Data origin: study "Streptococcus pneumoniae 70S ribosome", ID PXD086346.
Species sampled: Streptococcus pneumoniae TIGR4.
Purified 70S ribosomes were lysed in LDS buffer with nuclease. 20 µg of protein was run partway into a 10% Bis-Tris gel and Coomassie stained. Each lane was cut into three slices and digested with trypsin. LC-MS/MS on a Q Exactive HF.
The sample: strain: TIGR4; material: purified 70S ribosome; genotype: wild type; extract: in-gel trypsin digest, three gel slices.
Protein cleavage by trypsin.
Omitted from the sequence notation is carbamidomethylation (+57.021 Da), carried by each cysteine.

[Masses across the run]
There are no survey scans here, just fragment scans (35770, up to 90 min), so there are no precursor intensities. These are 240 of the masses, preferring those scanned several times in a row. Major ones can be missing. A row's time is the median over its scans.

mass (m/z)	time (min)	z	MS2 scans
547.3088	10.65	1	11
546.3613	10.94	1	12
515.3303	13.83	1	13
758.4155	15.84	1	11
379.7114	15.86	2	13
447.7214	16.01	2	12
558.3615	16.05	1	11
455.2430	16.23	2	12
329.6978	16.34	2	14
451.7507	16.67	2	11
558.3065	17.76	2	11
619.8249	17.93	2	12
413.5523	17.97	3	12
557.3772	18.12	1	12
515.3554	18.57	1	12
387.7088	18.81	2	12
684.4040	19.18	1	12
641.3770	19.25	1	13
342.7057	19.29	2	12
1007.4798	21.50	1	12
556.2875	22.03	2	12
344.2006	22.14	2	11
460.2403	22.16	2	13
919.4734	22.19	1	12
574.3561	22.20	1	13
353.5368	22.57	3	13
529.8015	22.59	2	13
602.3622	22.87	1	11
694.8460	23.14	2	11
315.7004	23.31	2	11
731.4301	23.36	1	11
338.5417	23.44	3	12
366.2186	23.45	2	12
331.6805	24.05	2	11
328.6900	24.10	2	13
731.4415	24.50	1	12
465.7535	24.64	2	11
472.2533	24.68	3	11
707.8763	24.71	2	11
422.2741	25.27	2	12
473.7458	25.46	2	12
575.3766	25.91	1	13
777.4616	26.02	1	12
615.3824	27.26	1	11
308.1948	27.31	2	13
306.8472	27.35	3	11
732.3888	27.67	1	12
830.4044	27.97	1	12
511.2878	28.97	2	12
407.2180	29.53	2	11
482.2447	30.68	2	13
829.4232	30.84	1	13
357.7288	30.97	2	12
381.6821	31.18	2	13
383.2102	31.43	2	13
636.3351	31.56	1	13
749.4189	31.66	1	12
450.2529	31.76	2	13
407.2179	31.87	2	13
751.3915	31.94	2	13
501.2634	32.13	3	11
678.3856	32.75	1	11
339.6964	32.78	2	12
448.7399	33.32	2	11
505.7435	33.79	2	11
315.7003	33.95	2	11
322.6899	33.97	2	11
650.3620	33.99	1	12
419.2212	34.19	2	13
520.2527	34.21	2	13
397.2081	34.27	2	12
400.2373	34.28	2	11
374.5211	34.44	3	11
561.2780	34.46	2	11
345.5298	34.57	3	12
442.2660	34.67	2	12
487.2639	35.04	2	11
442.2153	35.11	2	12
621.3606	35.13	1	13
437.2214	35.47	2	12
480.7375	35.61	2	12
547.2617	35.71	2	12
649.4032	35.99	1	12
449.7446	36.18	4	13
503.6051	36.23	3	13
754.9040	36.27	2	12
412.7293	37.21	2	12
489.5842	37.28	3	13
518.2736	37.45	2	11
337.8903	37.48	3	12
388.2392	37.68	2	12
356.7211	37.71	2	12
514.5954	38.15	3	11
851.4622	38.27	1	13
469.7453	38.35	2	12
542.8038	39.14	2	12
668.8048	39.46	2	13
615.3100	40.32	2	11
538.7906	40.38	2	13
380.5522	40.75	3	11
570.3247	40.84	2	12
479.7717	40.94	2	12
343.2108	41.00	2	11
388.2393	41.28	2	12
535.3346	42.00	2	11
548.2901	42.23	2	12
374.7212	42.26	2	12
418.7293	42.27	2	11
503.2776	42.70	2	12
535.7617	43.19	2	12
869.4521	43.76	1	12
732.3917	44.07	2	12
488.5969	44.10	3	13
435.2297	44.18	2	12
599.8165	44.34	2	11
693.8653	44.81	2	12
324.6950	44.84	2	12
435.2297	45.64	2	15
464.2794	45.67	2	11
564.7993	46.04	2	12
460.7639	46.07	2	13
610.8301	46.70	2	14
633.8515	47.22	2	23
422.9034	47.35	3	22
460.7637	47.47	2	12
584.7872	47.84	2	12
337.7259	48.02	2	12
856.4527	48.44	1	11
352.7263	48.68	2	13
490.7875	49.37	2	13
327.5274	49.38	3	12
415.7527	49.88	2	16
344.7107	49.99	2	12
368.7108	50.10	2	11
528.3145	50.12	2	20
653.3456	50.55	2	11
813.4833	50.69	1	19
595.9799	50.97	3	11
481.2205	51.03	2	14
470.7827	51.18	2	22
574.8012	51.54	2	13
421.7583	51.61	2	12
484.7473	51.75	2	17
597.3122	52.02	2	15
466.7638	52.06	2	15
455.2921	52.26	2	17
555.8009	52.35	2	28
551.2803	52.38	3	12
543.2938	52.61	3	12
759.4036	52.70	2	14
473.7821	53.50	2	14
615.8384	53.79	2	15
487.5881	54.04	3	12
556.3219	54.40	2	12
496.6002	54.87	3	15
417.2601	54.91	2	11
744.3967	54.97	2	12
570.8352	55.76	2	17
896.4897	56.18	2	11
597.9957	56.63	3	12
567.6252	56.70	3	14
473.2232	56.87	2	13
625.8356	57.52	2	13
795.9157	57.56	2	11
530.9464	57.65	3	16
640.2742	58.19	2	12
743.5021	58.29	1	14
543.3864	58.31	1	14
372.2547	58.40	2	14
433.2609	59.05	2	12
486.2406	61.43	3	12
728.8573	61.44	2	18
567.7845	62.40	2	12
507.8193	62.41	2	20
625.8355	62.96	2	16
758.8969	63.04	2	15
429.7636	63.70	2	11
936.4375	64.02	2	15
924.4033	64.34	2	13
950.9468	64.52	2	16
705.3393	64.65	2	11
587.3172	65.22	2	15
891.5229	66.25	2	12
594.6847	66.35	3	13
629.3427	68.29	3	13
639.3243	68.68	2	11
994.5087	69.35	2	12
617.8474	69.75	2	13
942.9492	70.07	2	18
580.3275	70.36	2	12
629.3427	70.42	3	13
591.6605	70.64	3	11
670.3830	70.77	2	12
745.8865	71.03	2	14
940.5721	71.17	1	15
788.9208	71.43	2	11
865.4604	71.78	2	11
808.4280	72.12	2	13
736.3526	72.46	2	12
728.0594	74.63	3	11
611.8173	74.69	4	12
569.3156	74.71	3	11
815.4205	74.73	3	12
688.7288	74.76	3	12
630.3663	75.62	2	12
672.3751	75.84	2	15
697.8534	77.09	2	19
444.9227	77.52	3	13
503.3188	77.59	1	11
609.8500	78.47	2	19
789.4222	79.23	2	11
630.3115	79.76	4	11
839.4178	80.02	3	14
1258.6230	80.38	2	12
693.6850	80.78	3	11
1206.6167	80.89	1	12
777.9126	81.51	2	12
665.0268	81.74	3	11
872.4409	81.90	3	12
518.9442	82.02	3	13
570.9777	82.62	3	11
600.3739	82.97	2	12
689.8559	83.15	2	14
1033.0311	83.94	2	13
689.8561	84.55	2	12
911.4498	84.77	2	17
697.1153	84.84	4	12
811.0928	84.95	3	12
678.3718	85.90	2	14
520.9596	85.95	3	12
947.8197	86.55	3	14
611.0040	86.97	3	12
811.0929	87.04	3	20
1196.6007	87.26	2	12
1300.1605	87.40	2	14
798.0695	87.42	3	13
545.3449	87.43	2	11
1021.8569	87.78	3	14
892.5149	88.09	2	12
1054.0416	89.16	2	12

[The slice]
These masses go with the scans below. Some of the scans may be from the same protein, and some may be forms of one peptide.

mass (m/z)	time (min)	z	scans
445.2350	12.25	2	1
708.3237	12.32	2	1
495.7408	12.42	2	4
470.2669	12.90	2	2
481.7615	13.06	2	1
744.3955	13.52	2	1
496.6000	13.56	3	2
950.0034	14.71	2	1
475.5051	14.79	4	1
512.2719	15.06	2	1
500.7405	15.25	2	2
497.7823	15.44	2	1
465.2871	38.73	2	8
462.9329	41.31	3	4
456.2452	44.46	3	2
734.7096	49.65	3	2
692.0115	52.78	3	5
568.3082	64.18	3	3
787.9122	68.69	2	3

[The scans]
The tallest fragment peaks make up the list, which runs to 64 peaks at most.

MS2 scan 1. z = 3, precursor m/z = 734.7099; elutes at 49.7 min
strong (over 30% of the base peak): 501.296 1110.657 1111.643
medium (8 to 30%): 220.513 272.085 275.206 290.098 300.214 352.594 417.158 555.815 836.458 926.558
Call: SSDSSVGEETLPSPSLKPEKK (high)
Marked peaks: b3-H2O+ (272.085), y2+ (275.206), b3+ (290.098), int(GEET) (417.158), y4+ (501.296), y8+ (926.558), y10+ (1110.657)

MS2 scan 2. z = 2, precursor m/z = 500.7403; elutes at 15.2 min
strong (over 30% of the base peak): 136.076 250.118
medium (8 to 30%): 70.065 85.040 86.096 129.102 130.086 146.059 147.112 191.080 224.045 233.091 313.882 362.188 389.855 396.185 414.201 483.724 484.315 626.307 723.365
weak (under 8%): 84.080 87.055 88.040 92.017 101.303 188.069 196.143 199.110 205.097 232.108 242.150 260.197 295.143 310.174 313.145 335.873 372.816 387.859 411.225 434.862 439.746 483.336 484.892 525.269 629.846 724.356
Call: NYPTNTYK (very high)
Marked peaks: imm(P) (70.065), imm(K-NH3) (84.080), a1+ (87.055), y1-H2O+ (129.102), y1-NH3+ (130.086), imm(Y) (136.076), y1+ (147.112), a2+ (250.118), y2+ (310.174), y6++ (362.188), y3+ (411.225), int(PTNT) (414.201), y4+ (525.269), y5+ (626.307), y6+ (723.365)

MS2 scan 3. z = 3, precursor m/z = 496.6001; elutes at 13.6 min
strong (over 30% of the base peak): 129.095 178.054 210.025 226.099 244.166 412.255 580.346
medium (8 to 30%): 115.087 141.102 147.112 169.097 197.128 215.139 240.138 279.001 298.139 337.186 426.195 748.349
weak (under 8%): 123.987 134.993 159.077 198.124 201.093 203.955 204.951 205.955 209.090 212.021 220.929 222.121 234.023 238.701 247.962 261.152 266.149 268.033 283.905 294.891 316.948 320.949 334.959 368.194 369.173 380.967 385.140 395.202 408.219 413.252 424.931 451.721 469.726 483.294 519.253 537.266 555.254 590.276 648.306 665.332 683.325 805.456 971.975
Call: EKPAEQPQPAPAPK (high)
Marked peaks: y1+ (147.112), b3-H2O++ (169.097), b2-H2O+ (240.138), y2+ (244.166), int(PAP) (266.149), int(PAE) (298.139), b3-H2O+ (337.186), b4-H2O+ (408.219), y4+ (412.255), int(PAEQ) (426.195), y5+ (483.294), b5-H2O+ (537.266), y6+ (580.346), b6-H2O+ (665.332), y8+ (805.456)

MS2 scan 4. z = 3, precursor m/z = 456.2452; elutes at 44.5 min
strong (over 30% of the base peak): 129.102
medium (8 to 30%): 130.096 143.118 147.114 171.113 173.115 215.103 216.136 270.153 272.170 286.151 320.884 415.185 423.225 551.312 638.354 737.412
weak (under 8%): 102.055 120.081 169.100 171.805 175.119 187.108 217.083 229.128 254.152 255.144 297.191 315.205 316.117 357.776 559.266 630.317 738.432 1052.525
Call: SKVDEAVSKFEK (very high)
Marked peaks: imm(E) (102.055), imm(F) (120.081), y1-H2O+ (129.102), y1+ (147.114), b2+ (216.136), b3-H2O+ (297.191), b3+ (315.205), int(DEA) (316.117), int(VDEA) (415.185), y3+ (423.225), y4+ (551.312), b5+ (559.266), b6+ (630.317), y5+ (638.354), y6+ (737.412), y9+ (1052.525)

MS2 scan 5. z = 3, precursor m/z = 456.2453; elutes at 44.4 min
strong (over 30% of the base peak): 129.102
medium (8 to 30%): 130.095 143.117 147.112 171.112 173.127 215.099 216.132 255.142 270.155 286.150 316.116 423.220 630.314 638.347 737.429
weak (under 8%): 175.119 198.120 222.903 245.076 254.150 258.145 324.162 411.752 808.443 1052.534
The same precursor as scan 4 and at about the same time. Recurring here: that scan's b2+, b6+, y1+, y3+, y5+, y6+ and y9+.
Call: SKVDEAVSKFEK (very high)
Marked peaks: y1-H2O+ (129.102), y1+ (147.112), b2-H2O+ (198.120), b2+ (216.132), y2-H2O+ (258.145), y3+ (423.220), b6+ (630.314), y5+ (638.347), y6+ (737.429), y7+ (808.443), y9+ (1052.534)

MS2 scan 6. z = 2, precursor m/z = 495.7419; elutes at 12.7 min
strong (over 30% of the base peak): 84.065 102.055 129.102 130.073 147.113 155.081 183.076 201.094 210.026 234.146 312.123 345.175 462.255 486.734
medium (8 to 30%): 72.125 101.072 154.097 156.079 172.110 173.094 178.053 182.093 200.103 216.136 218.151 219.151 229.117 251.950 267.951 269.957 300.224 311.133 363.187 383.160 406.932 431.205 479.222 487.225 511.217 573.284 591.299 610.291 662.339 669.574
Call: QAEAEVESK (very high)
Marked peaks: a1+ (101.072), imm(E) (102.055), y1-H2O+ (129.102), y1+ (147.113), a2+ (172.110), b2-H2O+ (182.093), b2-NH3+ (183.076), b2+ (200.103), y2-H2O+ (216.136), int(EV) (229.117), y2+ (234.146), b3-H2O+ (311.133), b3-NH3+ (312.123), y3-H2O+ (345.175), y3+ (363.187), b4-NH3+ (383.160), y4+ (462.255), prec-H2O++ (486.734), prec-NH3++ (487.225), b5-H2O+ (511.217), y5-H2O+ (573.284), y5+ (591.299), b6-H2O+ (610.291), y6+ (662.339)

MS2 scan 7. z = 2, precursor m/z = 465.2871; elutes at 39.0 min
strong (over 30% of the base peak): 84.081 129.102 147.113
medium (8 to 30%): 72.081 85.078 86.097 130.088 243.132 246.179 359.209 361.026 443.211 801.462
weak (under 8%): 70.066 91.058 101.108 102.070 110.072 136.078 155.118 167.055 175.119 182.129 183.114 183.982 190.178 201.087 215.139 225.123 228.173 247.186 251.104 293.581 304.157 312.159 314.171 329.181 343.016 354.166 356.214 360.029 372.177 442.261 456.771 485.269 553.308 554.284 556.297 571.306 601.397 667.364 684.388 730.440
Call: KAELELVK (very high)
Marked peaks: imm(V) (72.081), imm(K-NH3) (84.081), imm(L/I) (86.097), a1+ (101.108), y1-H2O+ (129.102), y1-NH3+ (130.088), y1+ (147.113), b2-H2O+ (182.129), b2-NH3+ (183.114), y2+ (246.179), b3-NH3+ (312.159), int(AEL) (314.171), b3+ (329.181), int(ELE-H2O) (354.166), int(LEL) (356.214), int(ELE) (372.177), b4+ (442.261), int(AELE) (443.211), prec-NH3++ (456.771), b5-H2O+ (553.308), b5-NH3+ (554.284), b5+ (571.306), y5+ (601.397), b6-NH3+ (667.364), b6+ (684.388), y6+ (730.440), y7+ (801.462)

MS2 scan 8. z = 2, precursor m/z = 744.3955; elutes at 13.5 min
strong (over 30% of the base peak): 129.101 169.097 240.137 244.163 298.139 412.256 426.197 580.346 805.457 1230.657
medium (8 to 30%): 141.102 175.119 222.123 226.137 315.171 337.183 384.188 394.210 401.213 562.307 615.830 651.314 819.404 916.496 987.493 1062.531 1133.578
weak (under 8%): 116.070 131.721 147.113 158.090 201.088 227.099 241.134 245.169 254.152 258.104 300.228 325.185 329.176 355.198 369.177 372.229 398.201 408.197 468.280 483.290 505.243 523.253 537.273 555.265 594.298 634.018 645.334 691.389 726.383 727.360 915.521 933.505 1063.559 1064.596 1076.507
The same neutral mass as scan 3, at another charge and at about the same time. The peaks in common include that scan's y1+, y2+, y4+, y5+, y6+ and y8+.
Call: EKPAEQPQPAPAPK (very high)
Marked peaks: y1-H2O+ (129.101), int(PA-CO) (141.102), y1+ (147.113), int(PA) (169.097), int(AE) (201.088), b2-H2O+ (240.137), y2+ (244.163), int(PAE) (298.139), b3-H2O+ (337.183), b3+ (355.198), int(PQPA) (394.210), y4+ (412.256), int(PAEQ) (426.197), y5+ (483.290), int(PAEQP) (523.253), b5-H2O+ (537.273), y6+ (580.346), y12++ (615.830), int(PAEQPQ) (651.314), y7-NH3+ (691.389), y8+ (805.457), y9-NH3+ (916.496), y9+ (933.505), b9-H2O+ (987.493), y11+ (1133.578), y12+ (1230.657)

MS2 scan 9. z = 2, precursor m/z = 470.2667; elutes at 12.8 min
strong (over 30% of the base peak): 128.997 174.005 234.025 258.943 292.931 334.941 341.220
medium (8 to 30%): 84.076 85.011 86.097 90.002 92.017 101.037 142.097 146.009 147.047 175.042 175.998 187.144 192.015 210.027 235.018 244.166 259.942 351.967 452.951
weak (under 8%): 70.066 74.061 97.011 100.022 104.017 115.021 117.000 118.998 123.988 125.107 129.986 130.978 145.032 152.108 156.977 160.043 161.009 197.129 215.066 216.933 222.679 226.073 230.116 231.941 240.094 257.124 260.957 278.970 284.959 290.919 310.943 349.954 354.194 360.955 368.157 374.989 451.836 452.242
Call: LTQQQPPK (high)
Marked peaks: imm(P) (70.066), imm(T) (74.061), imm(L/I) (86.097), a2+ (187.144), b2-H2O+ (197.129), y2+ (244.166), y3+ (341.220), y4-NH3+ (452.242)

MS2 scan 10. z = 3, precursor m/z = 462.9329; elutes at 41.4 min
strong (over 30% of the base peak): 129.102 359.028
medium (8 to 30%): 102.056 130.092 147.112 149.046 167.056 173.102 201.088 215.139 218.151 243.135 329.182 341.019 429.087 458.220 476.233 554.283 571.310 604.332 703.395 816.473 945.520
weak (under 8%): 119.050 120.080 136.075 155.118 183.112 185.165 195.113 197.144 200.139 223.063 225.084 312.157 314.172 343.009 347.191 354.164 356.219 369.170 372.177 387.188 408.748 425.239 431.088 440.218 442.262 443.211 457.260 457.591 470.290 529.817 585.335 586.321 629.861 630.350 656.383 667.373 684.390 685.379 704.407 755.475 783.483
Against scan 7, the neutral mass is about 457.22 Da heavier. The peaks in common include that scan's b3+, b4+, b5+, b6+ and y1+. Moved by the same mass: scan 7's y2+ to 703.395 (y6+ here).
Call: KAELELVKEEAK (very high)
Marked peaks: imm(E) (102.056), y1-H2O+ (129.102), y1+ (147.112), b2-NH3+ (183.112), b2+ (200.139), y2+ (218.151), b3-NH3+ (312.157), int(AEL) (314.172), b3+ (329.182), y3+ (347.191), int(ELE-H2O) (354.164), int(LEL) (356.219), int(ELE) (372.177), int(KEE) (387.188), y7++ (408.748), b4-NH3+ (425.239), b4+ (442.262), int(AELE) (443.211), prec-NH3+++ (457.260), prec-NH3+++ isotope (457.591), y4-H2O+ (458.220), y4+ (476.233), y9++ (529.817), b5-NH3+ (554.283), b5+ (571.310), b10++ (585.335), y5-H2O+ (586.321), y5+ (604.332), b6-NH3+ (667.373), b6+ (684.390), y6-H2O+ (685.379), y6+ (703.395), y7+ (816.473), y8+ (945.520)

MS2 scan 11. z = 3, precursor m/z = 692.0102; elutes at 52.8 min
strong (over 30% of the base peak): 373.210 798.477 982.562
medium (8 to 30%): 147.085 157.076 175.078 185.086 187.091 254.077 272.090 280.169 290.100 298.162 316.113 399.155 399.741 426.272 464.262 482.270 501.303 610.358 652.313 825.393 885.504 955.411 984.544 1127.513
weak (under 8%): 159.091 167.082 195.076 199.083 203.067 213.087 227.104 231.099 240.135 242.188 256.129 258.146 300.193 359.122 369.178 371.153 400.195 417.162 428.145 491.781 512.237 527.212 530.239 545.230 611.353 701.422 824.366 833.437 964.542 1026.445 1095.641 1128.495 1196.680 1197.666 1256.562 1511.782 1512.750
Compared with scan 1, the neutral mass is about 128.10 Da lighter. Recurring here: scan 1's b3+. Shifted by that mass: scan 1's y8+ to 798.477 (y7+ here), y10+ to 982.562 (y9+ here).
Call: SSDSSVGEETLPSPSLKPEK (very high)
Marked peaks: y2-H2O+ (258.146), b3-H2O+ (272.090), b3+ (290.100), int(GEE) (316.113), b4-H2O+ (359.122), int(PSPS) (369.178), y3+ (373.210), y7++ (399.741), int(GEET) (417.162), int(PSLK) (426.272), y9++ (491.781), y4+ (501.303), b6-H2O+ (545.230), int(PSPSLK) (610.358), y6+ (701.422), y7+ (798.477), y8+ (885.504), y9-H2O+ (964.542), y9+ (982.562), y10+ (1095.641), y11+ (1196.680), y14+ (1511.782)

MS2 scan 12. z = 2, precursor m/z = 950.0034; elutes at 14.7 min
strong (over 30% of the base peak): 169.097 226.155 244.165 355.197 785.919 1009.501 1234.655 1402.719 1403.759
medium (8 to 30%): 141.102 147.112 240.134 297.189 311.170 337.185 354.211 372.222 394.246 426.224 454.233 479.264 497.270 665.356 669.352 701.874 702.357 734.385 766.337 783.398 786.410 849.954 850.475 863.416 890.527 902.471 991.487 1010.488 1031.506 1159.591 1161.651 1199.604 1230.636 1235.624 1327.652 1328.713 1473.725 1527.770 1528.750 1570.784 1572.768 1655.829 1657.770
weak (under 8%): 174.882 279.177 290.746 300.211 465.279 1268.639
Call: AEKPAPAPKPENPAEQPK (very high)
Marked peaks: int(PA-CO) (141.102), y1+ (147.112), int(PA) (169.097), y2-H2O+ (226.155), int(APA) (240.134), y2+ (244.165), int(KPA) (297.189), b3-H2O+ (311.170), int(PAPA) (337.185), y3-H2O+ (354.211), y3-NH3+ (355.197), y3+ (372.222), int(KPAP) (394.246), b4+ (426.224), b5-H2O+ (479.264), b5+ (497.270), b7+ (665.356), y6+ (669.352), y13++ (701.874), y7+ (783.398), y15++ (785.919), y16++ (849.954), y9-H2O+ (991.487), y9+ (1009.501), b12+ (1230.636), y11+ (1234.655), y13+ (1402.719), b15+ (1527.770), y15+ (1570.784), b16+ (1655.829)

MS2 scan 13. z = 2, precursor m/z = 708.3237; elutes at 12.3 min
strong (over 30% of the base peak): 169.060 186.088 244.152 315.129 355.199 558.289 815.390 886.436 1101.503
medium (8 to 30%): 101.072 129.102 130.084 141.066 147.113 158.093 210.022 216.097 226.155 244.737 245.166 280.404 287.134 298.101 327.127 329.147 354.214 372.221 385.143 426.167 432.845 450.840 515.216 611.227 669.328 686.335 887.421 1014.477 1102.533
Call: ANESQAEQGEQPK (very high)
Marked peaks: imm(Q) (101.072), y1-H2O+ (129.102), y1-NH3+ (130.084), y1+ (147.113), a2+ (158.093), b2-NH3+ (169.060), b2+ (186.088), int(SQ) (216.097), y2-H2O+ (226.155), a3+ (287.134), b3-NH3+ (298.101), b3+ (315.129), int(QAE) (329.147), y3-H2O+ (354.214), y3-NH3+ (355.199), y3+ (372.221), b4-NH3+ (385.143), y5+ (558.289), y6-NH3+ (669.328), y6+ (686.335), y7+ (815.390), y8+ (886.436), y9+ (1014.477), y10+ (1101.503)

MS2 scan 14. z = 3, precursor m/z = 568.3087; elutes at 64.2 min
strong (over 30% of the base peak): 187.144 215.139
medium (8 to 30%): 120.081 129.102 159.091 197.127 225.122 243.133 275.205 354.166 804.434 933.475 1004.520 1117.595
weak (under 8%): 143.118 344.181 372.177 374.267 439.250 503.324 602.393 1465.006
Call: TLELEIAESDVEVKK (low); alternatively TIELEIAESDVEVKK (low)
Marked peaks (top candidate): y1-H2O+ (129.102), a2+ (187.144), b2-H2O+ (197.127), b2+ (215.139), int(LE-H2O) (225.122), int(LE) (243.133), y2+ (275.205), b3+ (344.181), int(ELE-H2O) (354.166), int(ELE) (372.177), y3+ (374.267), b4-H2O+ (439.250), y4+ (503.324), y5+ (602.393), y7+ (804.434), y8+ (933.475), y9+ (1004.520), y10+ (1117.595)

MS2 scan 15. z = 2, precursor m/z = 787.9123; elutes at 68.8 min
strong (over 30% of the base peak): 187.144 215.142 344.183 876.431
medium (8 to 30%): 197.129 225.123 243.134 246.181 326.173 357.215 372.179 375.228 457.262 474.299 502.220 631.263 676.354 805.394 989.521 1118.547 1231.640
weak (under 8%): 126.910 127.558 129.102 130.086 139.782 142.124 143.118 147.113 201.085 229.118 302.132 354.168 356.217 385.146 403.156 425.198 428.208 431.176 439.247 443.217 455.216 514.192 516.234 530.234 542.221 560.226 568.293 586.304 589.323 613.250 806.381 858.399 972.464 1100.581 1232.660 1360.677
Call: TLELEIAESDVEVK (low); alternatively TIELEIAESDVEVK (low)
Marked peaks (top candidate): y1-H2O+ (129.102), y1-NH3+ (130.086), y1+ (147.113), a2+ (187.144), b2-H2O+ (197.129), int(AE) (201.085), b2+ (215.142), int(LE-H2O) (225.123), int(VE) (229.118), int(LE) (243.134), y2+ (246.181), b3-H2O+ (326.173), b3+ (344.183), int(ELE-H2O) (354.168), int(LEL) (356.217), y3-H2O+ (357.215), int(ELE) (372.179), y3+ (375.228), int(ESDV) (431.176), b4-H2O+ (439.247), int(EIAE) (443.217), b4+ (457.262), y4+ (474.299), b5-H2O+ (568.293), b5+ (586.304), y5+ (589.323), y6+ (676.354), y7+ (805.394), y8+ (876.431), y9+ (989.521), y10+ (1118.547), y11+ (1231.640), y12+ (1360.677)

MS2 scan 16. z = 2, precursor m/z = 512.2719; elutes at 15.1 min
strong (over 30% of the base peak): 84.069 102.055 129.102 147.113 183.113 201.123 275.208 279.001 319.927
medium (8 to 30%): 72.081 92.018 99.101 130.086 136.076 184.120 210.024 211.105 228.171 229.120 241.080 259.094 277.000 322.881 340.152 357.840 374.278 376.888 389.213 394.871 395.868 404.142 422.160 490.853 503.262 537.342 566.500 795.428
Call: EVEEYVKK (very high)
Marked peaks: imm(V) (72.081), a1+ (102.055), y1-H2O+ (129.102), y1-NH3+ (130.086), imm(Y) (136.076), y1+ (147.113), a2+ (201.123), int(VK) (228.171), b2+ (229.120), int(EE) (259.094), y2+ (275.208), b3-H2O+ (340.152), y3+ (374.278), y6-H2O++ (389.213), int(EEY) (422.160), y4+ (537.342), y6+ (795.428)

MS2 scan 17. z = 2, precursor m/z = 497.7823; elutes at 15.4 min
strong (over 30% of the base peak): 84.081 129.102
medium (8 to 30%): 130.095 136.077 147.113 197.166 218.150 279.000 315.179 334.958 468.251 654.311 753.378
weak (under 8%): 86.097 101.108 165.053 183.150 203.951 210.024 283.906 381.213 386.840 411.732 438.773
Call: KIVGESYAK (very high)
Marked peaks: imm(K-NH3) (84.081), imm(L/I) (86.097), a1+ (101.108), y1-H2O+ (129.102), imm(Y) (136.077), y1+ (147.113), y2+ (218.150), y3+ (381.213), y4+ (468.251), y6+ (654.311), y7+ (753.378)

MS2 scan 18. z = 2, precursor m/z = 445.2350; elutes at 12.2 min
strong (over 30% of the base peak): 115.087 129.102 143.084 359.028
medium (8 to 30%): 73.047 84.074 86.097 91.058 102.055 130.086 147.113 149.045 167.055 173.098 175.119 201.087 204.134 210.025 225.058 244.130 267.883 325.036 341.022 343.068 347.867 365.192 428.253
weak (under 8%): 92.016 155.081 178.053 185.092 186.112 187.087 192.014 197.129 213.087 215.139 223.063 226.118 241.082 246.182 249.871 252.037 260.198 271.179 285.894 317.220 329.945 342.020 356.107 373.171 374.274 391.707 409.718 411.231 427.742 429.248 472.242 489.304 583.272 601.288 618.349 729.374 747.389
Call: AAEEDKVK (very high)
Marked peaks: imm(E) (102.055), a2+ (115.087), y1-H2O+ (129.102), y1-NH3+ (130.086), b2+ (143.084), y1+ (147.113), a3+ (244.130), y2+ (246.182), y6-H2O++ (365.192), int(EDK) (373.171), y3+ (374.274), y7++ (409.718), int(EDKV) (472.242), y4+ (489.304), y5+ (618.349), y6-H2O+ (729.374), y6+ (747.389)

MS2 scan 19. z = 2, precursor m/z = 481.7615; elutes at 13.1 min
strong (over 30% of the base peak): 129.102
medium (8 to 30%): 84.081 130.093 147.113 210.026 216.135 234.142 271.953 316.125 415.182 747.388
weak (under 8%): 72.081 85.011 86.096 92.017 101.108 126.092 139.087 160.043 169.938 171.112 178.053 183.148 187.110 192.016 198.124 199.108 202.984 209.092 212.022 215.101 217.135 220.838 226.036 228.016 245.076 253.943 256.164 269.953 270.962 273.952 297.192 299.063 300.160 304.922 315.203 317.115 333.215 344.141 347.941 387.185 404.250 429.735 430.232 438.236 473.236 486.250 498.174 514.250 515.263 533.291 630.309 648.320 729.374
Relative to scan 4, the neutral mass is about 404.21 Da lighter. Shared peaks include that scan's b2+, b3+, b6+ and y1+. Shifted by that mass: that scan's y5+ to 234.142 (y2+ here), y6+ to 333.215 (y3+ here), y9+ to 648.320 (y6+ here).
Call: SKVDEAVSK (very high)
Marked peaks: imm(V) (72.081), imm(K-NH3) (84.081), imm(K) (101.108), y1-H2O+ (129.102), y1+ (147.113), b2-H2O+ (198.124), b2-NH3+ (199.108), b2+ (216.135), y2+ (234.142), b3-H2O+ (297.192), b3+ (315.203), y3+ (333.215), int(EAVS) (387.185), y4+ (404.250), int(VDEA) (415.182), y8-NH3++ (429.735), b4+ (430.232), y5+ (533.291), b6+ (630.309), y6+ (648.320), b7+ (729.374), y7+ (747.388)

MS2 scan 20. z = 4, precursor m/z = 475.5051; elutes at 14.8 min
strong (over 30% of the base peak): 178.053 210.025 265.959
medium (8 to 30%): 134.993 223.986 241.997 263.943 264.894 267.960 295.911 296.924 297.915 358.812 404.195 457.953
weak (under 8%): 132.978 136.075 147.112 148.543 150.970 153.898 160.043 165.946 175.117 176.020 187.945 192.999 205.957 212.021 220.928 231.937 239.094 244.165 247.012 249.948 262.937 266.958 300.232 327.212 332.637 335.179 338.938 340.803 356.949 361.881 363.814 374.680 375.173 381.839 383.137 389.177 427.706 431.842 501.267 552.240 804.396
Call: AEKPAPAPKPENPAEQPK (low)
Marked peaks: y1+ (147.112), y2+ (244.165), y6++ (335.179), y4+ (501.267)

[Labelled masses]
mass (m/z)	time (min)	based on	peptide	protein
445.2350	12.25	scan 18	AAEEDKVK	cbpA
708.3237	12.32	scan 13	ANESQAEQGEQPK	cbpA
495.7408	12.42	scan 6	QAEAEVESK	cbpA
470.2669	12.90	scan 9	LTQQQPPK	cbpA
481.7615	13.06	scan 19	SKVDEAVSK	cbpA
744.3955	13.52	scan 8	EKPAEQPQPAPAPK	cbpA
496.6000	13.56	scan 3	EKPAEQPQPAPAPK	cbpA
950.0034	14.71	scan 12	AEKPAPAPKPENPAEQPK	cbpA
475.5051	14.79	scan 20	AEKPAPAPKPENPAEQPK (uncertain)	cbpA, if the peptide is right
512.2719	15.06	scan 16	EVEEYVKK	cbpA
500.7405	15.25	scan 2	NYPTNTYK	cbpA
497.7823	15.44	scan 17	KIVGESYAK	cbpA
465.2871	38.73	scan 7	KAELELVK	cbpA
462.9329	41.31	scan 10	KAELELVKEEAK	cbpA
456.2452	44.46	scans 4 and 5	SKVDEAVSKFEK	cbpA
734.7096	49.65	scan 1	SSDSSVGEETLPSPSLKPEKK	cbpA
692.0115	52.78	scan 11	SSDSSVGEETLPSPSLKPEK	cbpA
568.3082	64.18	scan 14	TLELEIAESDVEVKK (I or L uncertain)	cbpA
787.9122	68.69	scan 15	TLELEIAESDVEVK (I or L uncertain)	cbpA

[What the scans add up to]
- Scans 1, 2, 3, 4, 5, 6, 7, 8, 9, 10, 11, 12, 13, 14, 15, 16, 17, 18 and 19: 17 peptides of Choline binding protein A (cbpA, A0A0H2US50). These scans cover residues 53-65, 77-92, 137-148, 212-233, 247-255, 312-332, 357-364, 379-390, 433-472 and 496-503 of its 693 residues. Scan 20 may belong here too.